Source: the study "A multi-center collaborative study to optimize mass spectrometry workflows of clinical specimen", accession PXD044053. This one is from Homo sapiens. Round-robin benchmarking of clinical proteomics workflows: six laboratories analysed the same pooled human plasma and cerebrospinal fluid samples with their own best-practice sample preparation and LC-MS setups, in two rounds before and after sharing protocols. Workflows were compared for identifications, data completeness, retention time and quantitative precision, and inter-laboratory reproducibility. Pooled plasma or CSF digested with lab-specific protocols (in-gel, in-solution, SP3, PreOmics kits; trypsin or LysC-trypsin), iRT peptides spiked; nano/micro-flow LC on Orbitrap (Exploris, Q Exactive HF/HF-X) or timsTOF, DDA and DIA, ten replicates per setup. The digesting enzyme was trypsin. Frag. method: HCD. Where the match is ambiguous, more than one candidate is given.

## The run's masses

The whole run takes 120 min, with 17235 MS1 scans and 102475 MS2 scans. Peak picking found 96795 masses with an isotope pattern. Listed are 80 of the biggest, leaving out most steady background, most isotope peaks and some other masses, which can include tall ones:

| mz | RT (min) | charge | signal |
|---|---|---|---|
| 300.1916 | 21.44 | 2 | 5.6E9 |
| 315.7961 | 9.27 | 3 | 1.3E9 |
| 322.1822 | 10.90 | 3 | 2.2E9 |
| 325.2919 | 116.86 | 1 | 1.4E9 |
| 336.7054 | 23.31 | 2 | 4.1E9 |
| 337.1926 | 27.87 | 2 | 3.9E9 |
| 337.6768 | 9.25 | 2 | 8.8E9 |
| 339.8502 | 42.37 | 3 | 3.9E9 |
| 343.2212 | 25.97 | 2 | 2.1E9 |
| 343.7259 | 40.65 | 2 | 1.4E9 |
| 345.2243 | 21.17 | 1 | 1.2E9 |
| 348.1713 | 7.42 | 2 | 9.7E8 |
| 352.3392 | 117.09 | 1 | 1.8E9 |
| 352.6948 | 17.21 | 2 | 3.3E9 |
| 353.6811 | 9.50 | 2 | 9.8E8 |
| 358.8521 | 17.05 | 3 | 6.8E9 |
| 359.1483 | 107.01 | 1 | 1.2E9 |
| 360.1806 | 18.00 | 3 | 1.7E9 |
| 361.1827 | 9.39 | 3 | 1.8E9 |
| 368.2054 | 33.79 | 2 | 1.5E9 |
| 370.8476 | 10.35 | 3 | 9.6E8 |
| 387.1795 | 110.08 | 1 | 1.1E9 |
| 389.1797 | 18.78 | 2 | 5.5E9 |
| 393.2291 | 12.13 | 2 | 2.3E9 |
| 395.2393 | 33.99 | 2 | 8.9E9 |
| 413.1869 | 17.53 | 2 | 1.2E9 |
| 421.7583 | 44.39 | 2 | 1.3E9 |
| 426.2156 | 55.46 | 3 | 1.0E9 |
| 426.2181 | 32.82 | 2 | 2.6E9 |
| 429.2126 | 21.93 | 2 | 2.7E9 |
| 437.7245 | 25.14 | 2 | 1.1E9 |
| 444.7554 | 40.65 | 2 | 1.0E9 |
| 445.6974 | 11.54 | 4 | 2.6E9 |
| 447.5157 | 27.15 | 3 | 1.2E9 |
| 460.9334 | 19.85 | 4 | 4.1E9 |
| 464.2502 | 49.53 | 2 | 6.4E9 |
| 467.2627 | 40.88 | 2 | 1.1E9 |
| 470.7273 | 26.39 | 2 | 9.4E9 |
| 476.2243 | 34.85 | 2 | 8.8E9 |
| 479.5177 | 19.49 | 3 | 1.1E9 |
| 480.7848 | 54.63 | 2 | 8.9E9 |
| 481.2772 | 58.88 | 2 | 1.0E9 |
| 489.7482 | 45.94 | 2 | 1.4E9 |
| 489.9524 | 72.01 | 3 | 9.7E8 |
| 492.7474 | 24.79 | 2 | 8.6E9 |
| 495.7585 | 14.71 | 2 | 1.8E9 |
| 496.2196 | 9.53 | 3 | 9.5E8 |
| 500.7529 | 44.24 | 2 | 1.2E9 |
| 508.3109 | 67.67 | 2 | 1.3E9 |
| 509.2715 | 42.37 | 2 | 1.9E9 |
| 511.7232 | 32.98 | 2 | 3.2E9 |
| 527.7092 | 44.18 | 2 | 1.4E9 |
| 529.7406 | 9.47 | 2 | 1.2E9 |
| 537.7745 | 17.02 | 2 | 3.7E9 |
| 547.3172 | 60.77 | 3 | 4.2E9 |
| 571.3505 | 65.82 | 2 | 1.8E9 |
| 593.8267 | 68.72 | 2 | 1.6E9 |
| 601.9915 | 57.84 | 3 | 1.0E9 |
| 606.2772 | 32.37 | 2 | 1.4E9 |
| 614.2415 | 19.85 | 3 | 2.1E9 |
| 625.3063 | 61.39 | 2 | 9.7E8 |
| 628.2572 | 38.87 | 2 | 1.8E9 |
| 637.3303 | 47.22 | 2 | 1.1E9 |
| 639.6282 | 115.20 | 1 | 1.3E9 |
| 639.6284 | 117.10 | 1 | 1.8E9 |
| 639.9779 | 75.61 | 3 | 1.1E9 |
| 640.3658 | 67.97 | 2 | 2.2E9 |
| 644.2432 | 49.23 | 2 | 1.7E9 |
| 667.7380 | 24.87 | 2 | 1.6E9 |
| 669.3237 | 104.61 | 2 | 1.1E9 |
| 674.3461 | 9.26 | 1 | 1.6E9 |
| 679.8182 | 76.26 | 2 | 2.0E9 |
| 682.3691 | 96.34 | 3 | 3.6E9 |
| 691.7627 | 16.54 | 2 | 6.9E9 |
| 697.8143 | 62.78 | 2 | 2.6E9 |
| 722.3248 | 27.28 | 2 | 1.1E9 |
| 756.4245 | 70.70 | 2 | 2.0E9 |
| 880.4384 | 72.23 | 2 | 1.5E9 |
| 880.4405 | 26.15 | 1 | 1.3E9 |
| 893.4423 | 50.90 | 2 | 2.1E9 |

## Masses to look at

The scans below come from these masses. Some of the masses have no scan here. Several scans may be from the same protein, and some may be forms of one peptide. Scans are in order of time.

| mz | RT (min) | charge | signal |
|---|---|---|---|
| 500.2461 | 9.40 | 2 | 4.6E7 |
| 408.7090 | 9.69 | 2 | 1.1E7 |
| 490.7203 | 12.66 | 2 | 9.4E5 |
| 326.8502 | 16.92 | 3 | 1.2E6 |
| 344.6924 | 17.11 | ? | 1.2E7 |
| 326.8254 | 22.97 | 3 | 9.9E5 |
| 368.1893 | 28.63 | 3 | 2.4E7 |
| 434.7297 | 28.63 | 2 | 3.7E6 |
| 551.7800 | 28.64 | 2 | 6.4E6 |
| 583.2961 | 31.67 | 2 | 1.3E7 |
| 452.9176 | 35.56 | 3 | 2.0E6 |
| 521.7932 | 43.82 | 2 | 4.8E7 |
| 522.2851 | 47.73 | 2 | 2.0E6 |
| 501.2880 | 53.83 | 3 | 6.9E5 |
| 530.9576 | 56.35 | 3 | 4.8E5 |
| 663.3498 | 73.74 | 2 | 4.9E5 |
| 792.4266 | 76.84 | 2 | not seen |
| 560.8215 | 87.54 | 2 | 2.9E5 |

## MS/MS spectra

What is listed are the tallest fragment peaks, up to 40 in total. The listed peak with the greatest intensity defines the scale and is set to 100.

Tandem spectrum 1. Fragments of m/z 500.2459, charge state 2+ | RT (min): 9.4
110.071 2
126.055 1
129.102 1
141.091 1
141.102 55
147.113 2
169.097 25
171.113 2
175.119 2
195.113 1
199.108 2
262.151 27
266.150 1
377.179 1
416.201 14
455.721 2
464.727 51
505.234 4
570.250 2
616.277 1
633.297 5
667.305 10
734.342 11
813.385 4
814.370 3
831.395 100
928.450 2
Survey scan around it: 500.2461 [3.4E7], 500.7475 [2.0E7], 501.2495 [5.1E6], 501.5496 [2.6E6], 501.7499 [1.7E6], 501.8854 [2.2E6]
Proposed peptide: APPTQQDSR
Confidence in the match: 0.99
Source protein: Mimecan (OGN, P20774)
Identified fragments: 141.102 [a(2)], 169.097 [b(2)], 171.113 [internal PT-CO], 175.119 [y(1)], 195.113 [internal PP], 199.108 [internal PT], 262.151 [y(2)], 266.150 [b(3)], 377.179 [y(3)], 416.201 [y(7)++], 455.721 [y(8)-H2O++], 464.727 [y(8)++], 505.234 [y(4)], 570.250 [internal PTQQD], 633.297 [y(5)], 667.305 [internal PPTQQD], 734.342 [y(6)], 813.385 [y(7)-H2O], 814.370 [y(7)-NH3], 831.395 [y(7)], 928.450 [y(8)]

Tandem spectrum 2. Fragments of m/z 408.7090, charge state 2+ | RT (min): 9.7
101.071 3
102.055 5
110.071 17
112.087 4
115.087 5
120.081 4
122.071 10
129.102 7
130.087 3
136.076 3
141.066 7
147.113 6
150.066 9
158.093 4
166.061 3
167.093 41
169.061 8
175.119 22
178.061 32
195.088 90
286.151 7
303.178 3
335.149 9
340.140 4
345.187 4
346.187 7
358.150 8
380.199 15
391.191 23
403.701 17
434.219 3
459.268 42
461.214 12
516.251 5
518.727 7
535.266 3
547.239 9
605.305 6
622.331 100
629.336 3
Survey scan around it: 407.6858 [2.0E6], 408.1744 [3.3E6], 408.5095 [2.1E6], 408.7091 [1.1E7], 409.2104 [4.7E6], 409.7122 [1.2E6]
Proposed peptide: GHYGVQR
Confidence in the match: 0.99
Source protein: Insulin-like growth factor-binding protein 7 (IGFBP7, Q16270)
Identified fragments: 101.071 [immonium Q], 110.071 [immonium H], 112.087 [immonium R-NH3], 136.076 [immonium Y], 158.093 [y(1)-NH3], 167.093 [a(2)], 175.119 [y(1)], 195.088 [b(2)], 286.151 [y(2)-NH3], 303.178 [y(2)], 340.140 [b(3)-H2O], 358.150 [b(3)], 380.199 [y(6)++], 459.268 [y(4)], 605.305 [y(5)-NH3], 622.331 [y(5)]

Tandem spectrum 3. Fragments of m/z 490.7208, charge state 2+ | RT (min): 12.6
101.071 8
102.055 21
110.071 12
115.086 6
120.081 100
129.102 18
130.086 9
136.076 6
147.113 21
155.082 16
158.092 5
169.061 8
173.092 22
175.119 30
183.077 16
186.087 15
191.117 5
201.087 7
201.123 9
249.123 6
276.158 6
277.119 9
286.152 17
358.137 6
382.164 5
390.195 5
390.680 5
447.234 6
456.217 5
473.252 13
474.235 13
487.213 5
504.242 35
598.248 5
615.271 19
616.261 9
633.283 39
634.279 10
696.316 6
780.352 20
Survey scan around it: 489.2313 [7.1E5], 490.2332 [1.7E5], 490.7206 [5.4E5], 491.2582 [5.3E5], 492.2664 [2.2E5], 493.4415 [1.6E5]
Proposed peptide: EAFENNEK
Confidence in the match: 0.99
Source protein: Transmembrane gamma-carboxyglutamic acid protein 1 (PRRG1, O14668)
Identified fragments: 102.055 [a(1)], 120.081 [immonium F], 129.102 [y(1)-H2O], 130.086 [y(1)-NH3], 147.113 [y(1)], 173.092 [a(2)], 183.077 [b(2)-H2O], 201.087 [b(2)], 249.123 [internal FE-CO], 276.158 [y(2)], 277.119 [internal FE], 358.137 [internal ENN], 382.164 [y(6)-NH3++], 390.195 [y(3)], 390.680 [y(6)++], 487.213 [y(4)-NH3], 504.242 [y(4)], 615.271 [y(5)-H2O], 616.261 [y(5)-NH3], 633.283 [y(5)], 780.352 [y(6)]

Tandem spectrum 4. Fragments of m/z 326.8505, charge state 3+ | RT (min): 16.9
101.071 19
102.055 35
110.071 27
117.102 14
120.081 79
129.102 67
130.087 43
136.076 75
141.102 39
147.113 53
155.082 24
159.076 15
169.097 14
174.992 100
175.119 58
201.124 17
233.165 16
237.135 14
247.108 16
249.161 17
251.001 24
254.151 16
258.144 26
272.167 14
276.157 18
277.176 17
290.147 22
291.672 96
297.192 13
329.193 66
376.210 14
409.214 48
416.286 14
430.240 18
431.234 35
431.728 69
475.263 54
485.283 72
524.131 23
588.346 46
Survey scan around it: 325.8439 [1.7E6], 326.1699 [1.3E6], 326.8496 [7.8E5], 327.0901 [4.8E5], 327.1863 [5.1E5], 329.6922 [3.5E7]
Proposed peptide: VQYLK(+57.02)DR
Confidence in the match: 0.75
Source protein: Chitinase-3-like protein 1 (CHI3L1, P36222), if the peptide is right
Identified fragments: 101.071 [immonium Q], 136.076 [immonium Y], 175.119 [y(1)], 290.147 [y(2)], 376.210 [y(5)++], 431.234 [y(6)-H2O++], 431.728 [y(6)-NH3++], 475.263 [y(3)], 588.346 [y(4)]

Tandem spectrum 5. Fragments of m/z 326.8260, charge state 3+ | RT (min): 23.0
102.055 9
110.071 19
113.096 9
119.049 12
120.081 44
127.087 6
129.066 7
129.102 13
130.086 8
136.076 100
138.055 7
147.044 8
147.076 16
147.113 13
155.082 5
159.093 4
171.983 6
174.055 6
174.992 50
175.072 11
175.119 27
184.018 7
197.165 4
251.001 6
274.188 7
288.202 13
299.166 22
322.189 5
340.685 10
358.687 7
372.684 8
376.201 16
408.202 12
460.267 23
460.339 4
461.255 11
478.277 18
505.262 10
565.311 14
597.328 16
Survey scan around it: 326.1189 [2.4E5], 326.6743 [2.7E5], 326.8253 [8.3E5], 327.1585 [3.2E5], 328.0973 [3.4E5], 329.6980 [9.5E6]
Proposed peptide: YAM(+15.99)HWVR
Confidence in the match: 0.99
Source protein: Immunoglobulin heavy variable 3-64D (IGHV3-64D, A0A0J9YX35) (or a close relative)
Identified fragments: 110.071 [immonium H], 136.076 [immonium Y], 159.093 [immonium W], 175.119 [y(1)], 274.188 [y(2)], 299.166 [y(4)++], 340.685 [y(5)-CH4SO++], 372.684 [y(5)++], 376.201 [y(6)-CH4SO++], 408.202 [y(6)++], 460.267 [y(3)], 597.328 [y(4)]

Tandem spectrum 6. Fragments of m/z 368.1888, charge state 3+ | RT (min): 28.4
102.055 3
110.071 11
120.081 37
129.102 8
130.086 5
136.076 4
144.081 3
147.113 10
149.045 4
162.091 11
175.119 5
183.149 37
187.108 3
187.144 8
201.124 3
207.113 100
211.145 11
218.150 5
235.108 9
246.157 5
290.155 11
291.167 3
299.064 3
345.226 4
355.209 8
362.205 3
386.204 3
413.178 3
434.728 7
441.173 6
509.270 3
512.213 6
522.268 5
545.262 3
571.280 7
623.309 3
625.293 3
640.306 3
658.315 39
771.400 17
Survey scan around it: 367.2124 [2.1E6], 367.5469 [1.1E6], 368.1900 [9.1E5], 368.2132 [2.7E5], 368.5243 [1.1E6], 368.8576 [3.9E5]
Proposed peptide: SFPLSSEHAK
Confidence in the match: 0.99
Source protein: Cadherin-2 (CDH2, P19022)
Identified fragments: 102.055 [immonium E], 110.071 [immonium H], 120.081 [immonium F], 129.102 [y(1)-H2O], 130.086 [y(1)-NH3], 147.113 [y(1)], 183.149 [internal PL-CO], 201.124 [y(2)-NH3], 207.113 [a(2)], 211.145 [internal PL], 218.150 [y(2)], 235.108 [b(2)], 290.155 [y(8)+++], 355.209 [y(3)], 386.204 [y(7)++], 434.728 [y(8)++], 441.173 [internal SSEH], 571.280 [y(5)], 640.306 [y(6)-H2O], 658.315 [y(6)], 771.400 [y(7)]

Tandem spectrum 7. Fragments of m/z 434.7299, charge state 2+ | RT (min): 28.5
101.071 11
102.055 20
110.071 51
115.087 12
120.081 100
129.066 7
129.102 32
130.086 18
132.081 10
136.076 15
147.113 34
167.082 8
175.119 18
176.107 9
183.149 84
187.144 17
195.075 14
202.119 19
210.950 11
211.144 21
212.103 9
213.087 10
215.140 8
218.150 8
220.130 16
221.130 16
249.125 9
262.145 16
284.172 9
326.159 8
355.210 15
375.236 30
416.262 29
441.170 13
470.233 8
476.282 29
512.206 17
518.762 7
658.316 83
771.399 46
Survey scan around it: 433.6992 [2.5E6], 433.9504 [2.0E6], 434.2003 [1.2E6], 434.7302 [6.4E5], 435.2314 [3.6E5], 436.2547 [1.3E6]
Relative to scan 6, this peptide measures about 234.10 Da lighter. The two peak together, so the shorter may have broken off the longer in the ion source. Shared peaks include that scan's y(1), y(2), y(3), y(6) and y(7).
Proposed peptide: PLSSEHAK
Confidence in the match: 0.98
Source protein: Cadherin-2 (CDH2, P19022)
Identified fragments: 102.055 [immonium E], 110.071 [immonium H], 129.102 [y(1)-H2O], 130.086 [y(1)-NH3], 147.113 [y(1)], 183.149 [a(2)], 211.144 [b(2)], 218.150 [y(2)], 326.159 [b(6)++], 355.210 [y(3)], 441.170 [internal SSEH], 658.316 [y(6)], 771.399 [y(7)]

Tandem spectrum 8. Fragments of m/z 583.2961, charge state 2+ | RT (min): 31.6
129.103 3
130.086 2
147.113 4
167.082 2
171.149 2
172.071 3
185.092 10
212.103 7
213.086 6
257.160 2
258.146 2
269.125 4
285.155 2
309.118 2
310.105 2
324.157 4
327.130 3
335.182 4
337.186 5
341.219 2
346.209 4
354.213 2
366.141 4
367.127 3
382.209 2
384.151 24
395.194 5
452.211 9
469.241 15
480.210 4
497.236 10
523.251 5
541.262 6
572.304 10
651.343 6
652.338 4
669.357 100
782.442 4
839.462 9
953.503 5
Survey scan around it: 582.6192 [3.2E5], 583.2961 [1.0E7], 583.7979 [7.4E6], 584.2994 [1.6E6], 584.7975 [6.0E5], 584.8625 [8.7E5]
Proposed peptide: DPNGLPPEAQK
Confidence in the match: 0.99
Source protein: Retinol-binding protein 4 (RBP4, P02753)
Identified fragments: 129.103 [y(1)-H2O], 130.086 [y(1)-NH3], 147.113 [y(1)], 172.071 [internal NG], 185.092 [a(2)], 212.103 [internal PN], 213.086 [b(2)], 257.160 [y(2)-H2O], 258.146 [y(2)-NH3], 269.125 [internal PNG], 285.155 [internal NGL], 309.118 [b(3)-H2O], 310.105 [b(3)-NH3], 324.157 [internal PPE], 327.130 [b(3)], 335.182 [y(6)++], 346.209 [y(3)], 366.141 [b(4)-H2O], 367.127 [b(4)-NH3], 382.209 [internal PNGL], 384.151 [b(4)], 395.194 [internal PPEA], 469.241 [a(5)], 480.210 [b(5)-NH3], 497.236 [b(5)], 523.251 [internal PPEAQ], 572.304 [y(5)], 651.343 [y(6)-H2O], 669.357 [y(6)], 782.442 [y(7)], 839.462 [y(8)], 953.503 [y(9)]

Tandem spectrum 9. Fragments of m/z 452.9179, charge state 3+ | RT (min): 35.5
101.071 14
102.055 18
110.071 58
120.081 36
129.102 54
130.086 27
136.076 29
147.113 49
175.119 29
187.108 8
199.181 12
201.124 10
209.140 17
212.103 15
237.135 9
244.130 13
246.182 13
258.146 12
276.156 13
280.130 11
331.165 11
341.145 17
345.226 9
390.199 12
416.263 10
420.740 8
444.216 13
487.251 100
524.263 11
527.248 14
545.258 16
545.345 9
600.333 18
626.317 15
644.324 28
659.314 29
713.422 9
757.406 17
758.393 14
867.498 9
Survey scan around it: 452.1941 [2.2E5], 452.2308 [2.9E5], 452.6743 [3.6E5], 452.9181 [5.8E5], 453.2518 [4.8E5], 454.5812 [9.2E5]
Proposed peptide: EK(+57.02)ETVIIPNEK
Confidence in the match: 0.50
Alternatives: (+57.02)-EKETVIIPNEK (0.15)
Source protein: Mimecan (OGN, P20774), if the peptide is right
Identified fragments (top candidate): 102.055 [a(1)], 129.102 [y(1)-H2O], 130.086 [y(1)-NH3], 147.113 [y(1)], 201.124 [internal TV], 212.103 [internal PN], 244.130 [y(4)++], 258.146 [y(2)-H2O], 276.156 [y(2)], 341.145 [internal PNE], 390.199 [y(3)], 444.216 [b(3)], 487.251 [y(4)], 527.248 [b(4)-H2O], 545.258 [b(4)], 600.333 [y(5)], 626.317 [b(5)-H2O], 644.324 [b(5)], 713.422 [y(6)], 757.406 [b(6)]

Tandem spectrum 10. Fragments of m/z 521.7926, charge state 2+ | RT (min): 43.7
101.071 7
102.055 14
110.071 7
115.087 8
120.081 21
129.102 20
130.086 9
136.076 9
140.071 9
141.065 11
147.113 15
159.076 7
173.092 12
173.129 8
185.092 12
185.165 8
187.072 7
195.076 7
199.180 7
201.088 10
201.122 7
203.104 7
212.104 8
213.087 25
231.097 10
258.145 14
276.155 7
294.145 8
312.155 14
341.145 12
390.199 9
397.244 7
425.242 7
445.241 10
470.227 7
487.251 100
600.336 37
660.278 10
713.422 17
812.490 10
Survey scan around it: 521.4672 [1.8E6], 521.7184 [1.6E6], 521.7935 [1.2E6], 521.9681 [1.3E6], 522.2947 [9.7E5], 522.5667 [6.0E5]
Proposed peptide: ETVIIPNEK
Confidence in the match: 0.99
Source protein: Mimecan (OGN, P20774)
Identified fragments: 102.055 [a(1)], 129.102 [y(1)-H2O], 130.086 [y(1)-NH3], 147.113 [y(1)], 173.129 [internal TV-CO], 201.122 [internal TV], 203.104 [a(2)], 212.104 [internal PN], 213.087 [b(2)-H2O], 231.097 [b(2)], 258.145 [y(2)-H2O], 276.155 [y(2)], 312.155 [b(3)-H2O], 341.145 [internal PNE], 390.199 [y(3)], 425.242 [b(4)-H2O], 470.227 [y(4)-NH3], 487.251 [y(4)], 600.336 [y(5)], 713.422 [y(6)], 812.490 [y(7)]

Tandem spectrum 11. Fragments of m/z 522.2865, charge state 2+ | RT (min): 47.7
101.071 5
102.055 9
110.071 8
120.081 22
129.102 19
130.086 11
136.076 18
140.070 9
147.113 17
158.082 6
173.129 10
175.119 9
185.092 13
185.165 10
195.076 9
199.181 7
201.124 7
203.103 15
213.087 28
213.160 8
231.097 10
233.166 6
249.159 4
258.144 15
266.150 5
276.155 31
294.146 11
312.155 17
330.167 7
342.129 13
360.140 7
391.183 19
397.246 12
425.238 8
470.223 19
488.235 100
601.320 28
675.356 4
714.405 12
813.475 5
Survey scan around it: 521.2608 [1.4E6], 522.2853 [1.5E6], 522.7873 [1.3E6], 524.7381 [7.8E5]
Against scan 10, the neutral mass is about 0.99 Da heavier. Shared peaks include that scan's b(2), y(1) and y(2). Moved by the same mass: scan 10's y(3) to 391.183, y(4) to 488.235, y(5) to 601.320, y(6) to 714.405, y(7) to 813.475.
Proposed peptide: ETVIIPN(+0.98)EK
Confidence in the match: 0.99
Source protein: Mimecan (OGN, P20774)
Identified fragments: 102.055 [a(1)], 129.102 [y(1)-H2O], 130.086 [y(1)-NH3], 147.113 [y(1)], 173.129 [internal TV-CO], 185.165 [internal VI-CO], 201.124 [internal TV], 203.103 [a(2)], 213.087 [b(2)-H2O], 213.160 [internal VI], 231.097 [b(2)], 258.144 [y(2)-H2O], 276.155 [y(2)], 312.155 [b(3)-H2O], 330.167 [b(3)], 342.129 [internal PN(+0.98)E], 391.183 [y(3)], 425.238 [b(4)-H2O], 470.223 [y(4)-H2O], 488.235 [y(4)], 601.320 [y(5)], 714.405 [y(6)], 813.475 [y(7)]

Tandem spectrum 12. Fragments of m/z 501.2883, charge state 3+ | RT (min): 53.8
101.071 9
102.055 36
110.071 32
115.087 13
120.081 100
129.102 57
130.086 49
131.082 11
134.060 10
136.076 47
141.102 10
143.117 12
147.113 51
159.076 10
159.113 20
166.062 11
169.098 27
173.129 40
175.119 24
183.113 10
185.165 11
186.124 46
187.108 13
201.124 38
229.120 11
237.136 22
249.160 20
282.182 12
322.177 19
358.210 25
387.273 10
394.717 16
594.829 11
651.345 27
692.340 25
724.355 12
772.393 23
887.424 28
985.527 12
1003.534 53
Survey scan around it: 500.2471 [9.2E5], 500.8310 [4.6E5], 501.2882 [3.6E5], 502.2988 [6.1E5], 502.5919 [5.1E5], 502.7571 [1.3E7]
Proposed peptide: LSLK(+57.02)PTLTEESVK
Confidence in the match: 0.40
Source protein: Cadherin-2 (CDH2, P19022), if the peptide is right
Identified fragments: 102.055 [immonium E], 129.102 [y(1)-H2O], 130.086 [y(1)-NH3], 147.113 [y(1)], 173.129 [a(2)], 183.113 [b(2)-H2O], 201.124 [b(2)], 594.829 [y(10)++], 692.340 [y(6)], 985.527 [y(9)-H2O], 1003.534 [y(9)]

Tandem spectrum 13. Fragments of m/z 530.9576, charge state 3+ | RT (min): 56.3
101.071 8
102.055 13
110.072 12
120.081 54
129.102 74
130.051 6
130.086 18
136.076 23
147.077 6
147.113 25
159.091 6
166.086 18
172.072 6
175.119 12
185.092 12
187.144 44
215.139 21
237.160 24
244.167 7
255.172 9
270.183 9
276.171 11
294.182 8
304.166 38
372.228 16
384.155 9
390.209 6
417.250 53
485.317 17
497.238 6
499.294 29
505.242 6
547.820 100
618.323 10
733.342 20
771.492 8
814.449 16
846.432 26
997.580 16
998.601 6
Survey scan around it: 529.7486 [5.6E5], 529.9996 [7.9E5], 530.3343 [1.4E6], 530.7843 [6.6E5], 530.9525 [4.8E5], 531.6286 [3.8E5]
Proposed peptide: DPNGLPPEAQK(+57.02)IVR
Confidence in the match: 0.35
Source protein: Retinol-binding protein 4 (RBP4, P02753), if the peptide is right
Identified fragments: 101.071 [immonium Q], 102.055 [immonium E], 175.119 [y(1)], 185.092 [a(2)], 384.155 [b(4)], 497.238 [b(5)], 499.294 [y(8)++], 547.820 [y(9)++], 771.492 [y(6)], 997.580 [y(8)]

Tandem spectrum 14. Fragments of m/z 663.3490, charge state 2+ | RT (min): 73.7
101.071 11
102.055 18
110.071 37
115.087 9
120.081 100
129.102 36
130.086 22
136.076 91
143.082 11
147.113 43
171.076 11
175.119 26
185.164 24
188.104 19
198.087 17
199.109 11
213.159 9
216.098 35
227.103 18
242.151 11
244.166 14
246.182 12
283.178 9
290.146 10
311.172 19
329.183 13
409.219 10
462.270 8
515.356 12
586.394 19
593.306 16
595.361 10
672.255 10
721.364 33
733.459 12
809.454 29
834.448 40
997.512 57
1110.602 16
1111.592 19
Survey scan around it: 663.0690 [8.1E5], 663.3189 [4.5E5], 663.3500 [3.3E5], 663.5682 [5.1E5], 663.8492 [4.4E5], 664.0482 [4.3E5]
Proposed peptide: NTLYLQMSSLR
Confidence in the match: 0.99
Source protein: Immunoglobulin heavy variable 3-64D (IGHV3-64D, A0A0J9YX35)
Identified fragments: 101.071 [immonium Q], 136.076 [immonium Y], 175.119 [y(1)], 188.104 [a(2)], 198.087 [b(2)-H2O], 216.098 [b(2)], 242.151 [internal LQ], 311.172 [b(3)-H2O], 329.183 [b(3)], 409.219 [y(7)-NH3++], 462.270 [y(4)], 593.306 [y(5)], 721.364 [y(6)], 834.448 [y(7)], 997.512 [y(8)], 1110.602 [y(9)]

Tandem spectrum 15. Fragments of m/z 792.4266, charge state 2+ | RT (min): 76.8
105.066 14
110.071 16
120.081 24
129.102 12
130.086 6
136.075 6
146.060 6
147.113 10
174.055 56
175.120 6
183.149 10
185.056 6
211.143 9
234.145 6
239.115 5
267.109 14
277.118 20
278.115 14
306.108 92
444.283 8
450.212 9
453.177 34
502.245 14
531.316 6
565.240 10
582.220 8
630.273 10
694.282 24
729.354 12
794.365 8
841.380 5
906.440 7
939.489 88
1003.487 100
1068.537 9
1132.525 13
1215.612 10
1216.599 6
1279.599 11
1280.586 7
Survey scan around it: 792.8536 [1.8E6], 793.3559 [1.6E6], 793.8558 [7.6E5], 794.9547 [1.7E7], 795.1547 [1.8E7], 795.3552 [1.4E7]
Proposed peptide: HEVTGW(+31.99)VLVSPLSK
Confidence in the match: 0.35
Source protein: Insulin-like growth factor-binding protein 7 (IGFBP7, Q16270), if the peptide is right
Identified fragments: 110.071 [immonium H], 129.102 [y(1)-H2O], 130.086 [y(1)-NH3], 147.113 [y(1)], 234.145 [y(2)], 239.115 [a(2)], 267.109 [b(2)], 444.283 [y(4)], 531.316 [y(5)], 841.380 [b(7)]

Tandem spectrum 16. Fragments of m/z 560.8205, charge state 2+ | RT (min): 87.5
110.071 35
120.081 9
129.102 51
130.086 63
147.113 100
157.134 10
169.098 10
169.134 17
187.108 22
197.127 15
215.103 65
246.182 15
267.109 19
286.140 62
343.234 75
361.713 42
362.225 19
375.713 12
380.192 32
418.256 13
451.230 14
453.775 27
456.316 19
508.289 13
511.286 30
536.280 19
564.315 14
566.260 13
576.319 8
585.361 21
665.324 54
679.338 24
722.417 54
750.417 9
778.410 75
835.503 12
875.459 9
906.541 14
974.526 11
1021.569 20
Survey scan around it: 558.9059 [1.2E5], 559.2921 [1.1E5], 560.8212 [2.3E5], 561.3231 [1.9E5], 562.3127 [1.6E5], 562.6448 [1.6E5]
Proposed peptide: VDALHEIPVK
Confidence in the match: 0.99
Source protein: Insulin-like growth factor-binding protein 7 (IGFBP7, Q16270)
Identified fragments: 110.071 [immonium H], 129.102 [y(1)-H2O], 130.086 [y(1)-NH3], 147.113 [y(1)], 169.134 [internal PV-CO], 187.108 [a(2)], 197.127 [internal PV], 215.103 [b(2)], 246.182 [y(2)], 267.109 [internal HE], 286.140 [b(3)], 343.234 [y(3)], 361.713 [y(6)++], 380.192 [internal LHE], 418.256 [y(7)++], 451.230 [internal ALHE], 453.775 [y(8)++], 456.316 [y(4)], 508.289 [a(5)], 511.286 [y(9)++], 536.280 [b(5)], 585.361 [y(5)], 665.324 [b(6)], 722.417 [y(6)], 750.417 [a(7)], 778.410 [b(7)], 835.503 [y(7)], 875.459 [b(8)], 906.541 [y(8)], 974.526 [b(9)], 1021.569 [y(9)]

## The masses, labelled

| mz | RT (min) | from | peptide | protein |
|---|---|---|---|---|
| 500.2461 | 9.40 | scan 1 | APPTQQDSR | OGN |
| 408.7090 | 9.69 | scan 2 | GHYGVQR | IGFBP7 |
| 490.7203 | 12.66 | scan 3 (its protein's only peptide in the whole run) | EAFENNEK | PRRG1 (rests on one peptide) |
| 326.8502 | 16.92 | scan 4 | VQYLK(+57.02)DR (uncertain) | CHI3L1, if the peptide is right |
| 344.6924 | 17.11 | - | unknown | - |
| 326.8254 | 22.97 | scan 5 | YAM(+15.99)HWVR | IGHV3-64D (or a close relative) |
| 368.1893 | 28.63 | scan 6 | SFPLSSEHAK | CDH2 |
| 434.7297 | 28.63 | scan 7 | PLSSEHAK | CDH2 |
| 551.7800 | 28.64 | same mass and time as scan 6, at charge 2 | SFPLSSEHAK | CDH2 |
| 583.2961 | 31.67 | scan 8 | DPNGLPPEAQK | RBP4 |
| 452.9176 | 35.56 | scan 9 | EK(+57.02)ETVIIPNEK (uncertain) | OGN, if the peptide is right |
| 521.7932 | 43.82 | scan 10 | ETVIIPNEK | OGN |
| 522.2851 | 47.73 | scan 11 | ETVIIPN(+0.98)EK | OGN |
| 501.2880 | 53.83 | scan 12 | LSLK(+57.02)PTLTEESVK (only a guess) | CDH2, if the peptide is right |
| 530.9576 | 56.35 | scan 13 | DPNGLPPEAQK(+57.02)IVR (only a guess) | RBP4, if the peptide is right |
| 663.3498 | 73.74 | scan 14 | NTLYLQMSSLR | IGHV3-64D |
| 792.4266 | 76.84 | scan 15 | HEVTGW(+31.99)VLVSPLSK (only a guess) | IGFBP7, if the peptide is right |
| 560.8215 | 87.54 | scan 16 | VDALHEIPVK | IGFBP7 |

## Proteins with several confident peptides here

- Scans 1, 10 and 11: 2 peptides of Mimecan (OGN, P20774). These scans cover residues 20-28 and 61-69 of its 298 residues. Scan 9 may belong here too.
- Scans 2 and 16: 2 peptides of Insulin-like growth factor-binding protein 7 (IGFBP7, Q16270). These scans cover residues 199-205 and 266-275 of its 282 residues. Scan 15 may belong here too.
- Scans 5 and 14: 2 peptides of Immunoglobulin heavy variable 3-64D (IGHV3-64D, A0A0J9YX35). These scans cover residues 51-57 and 96-106 of its 117 residues. 1 of the peptides could also come from a close relative.
- Scans 6 and 7: 2 peptides of Cadherin-2 (CDH2, P19022). These scans cover residues 92-101 of its 906 residues. Scan 12 may belong here too.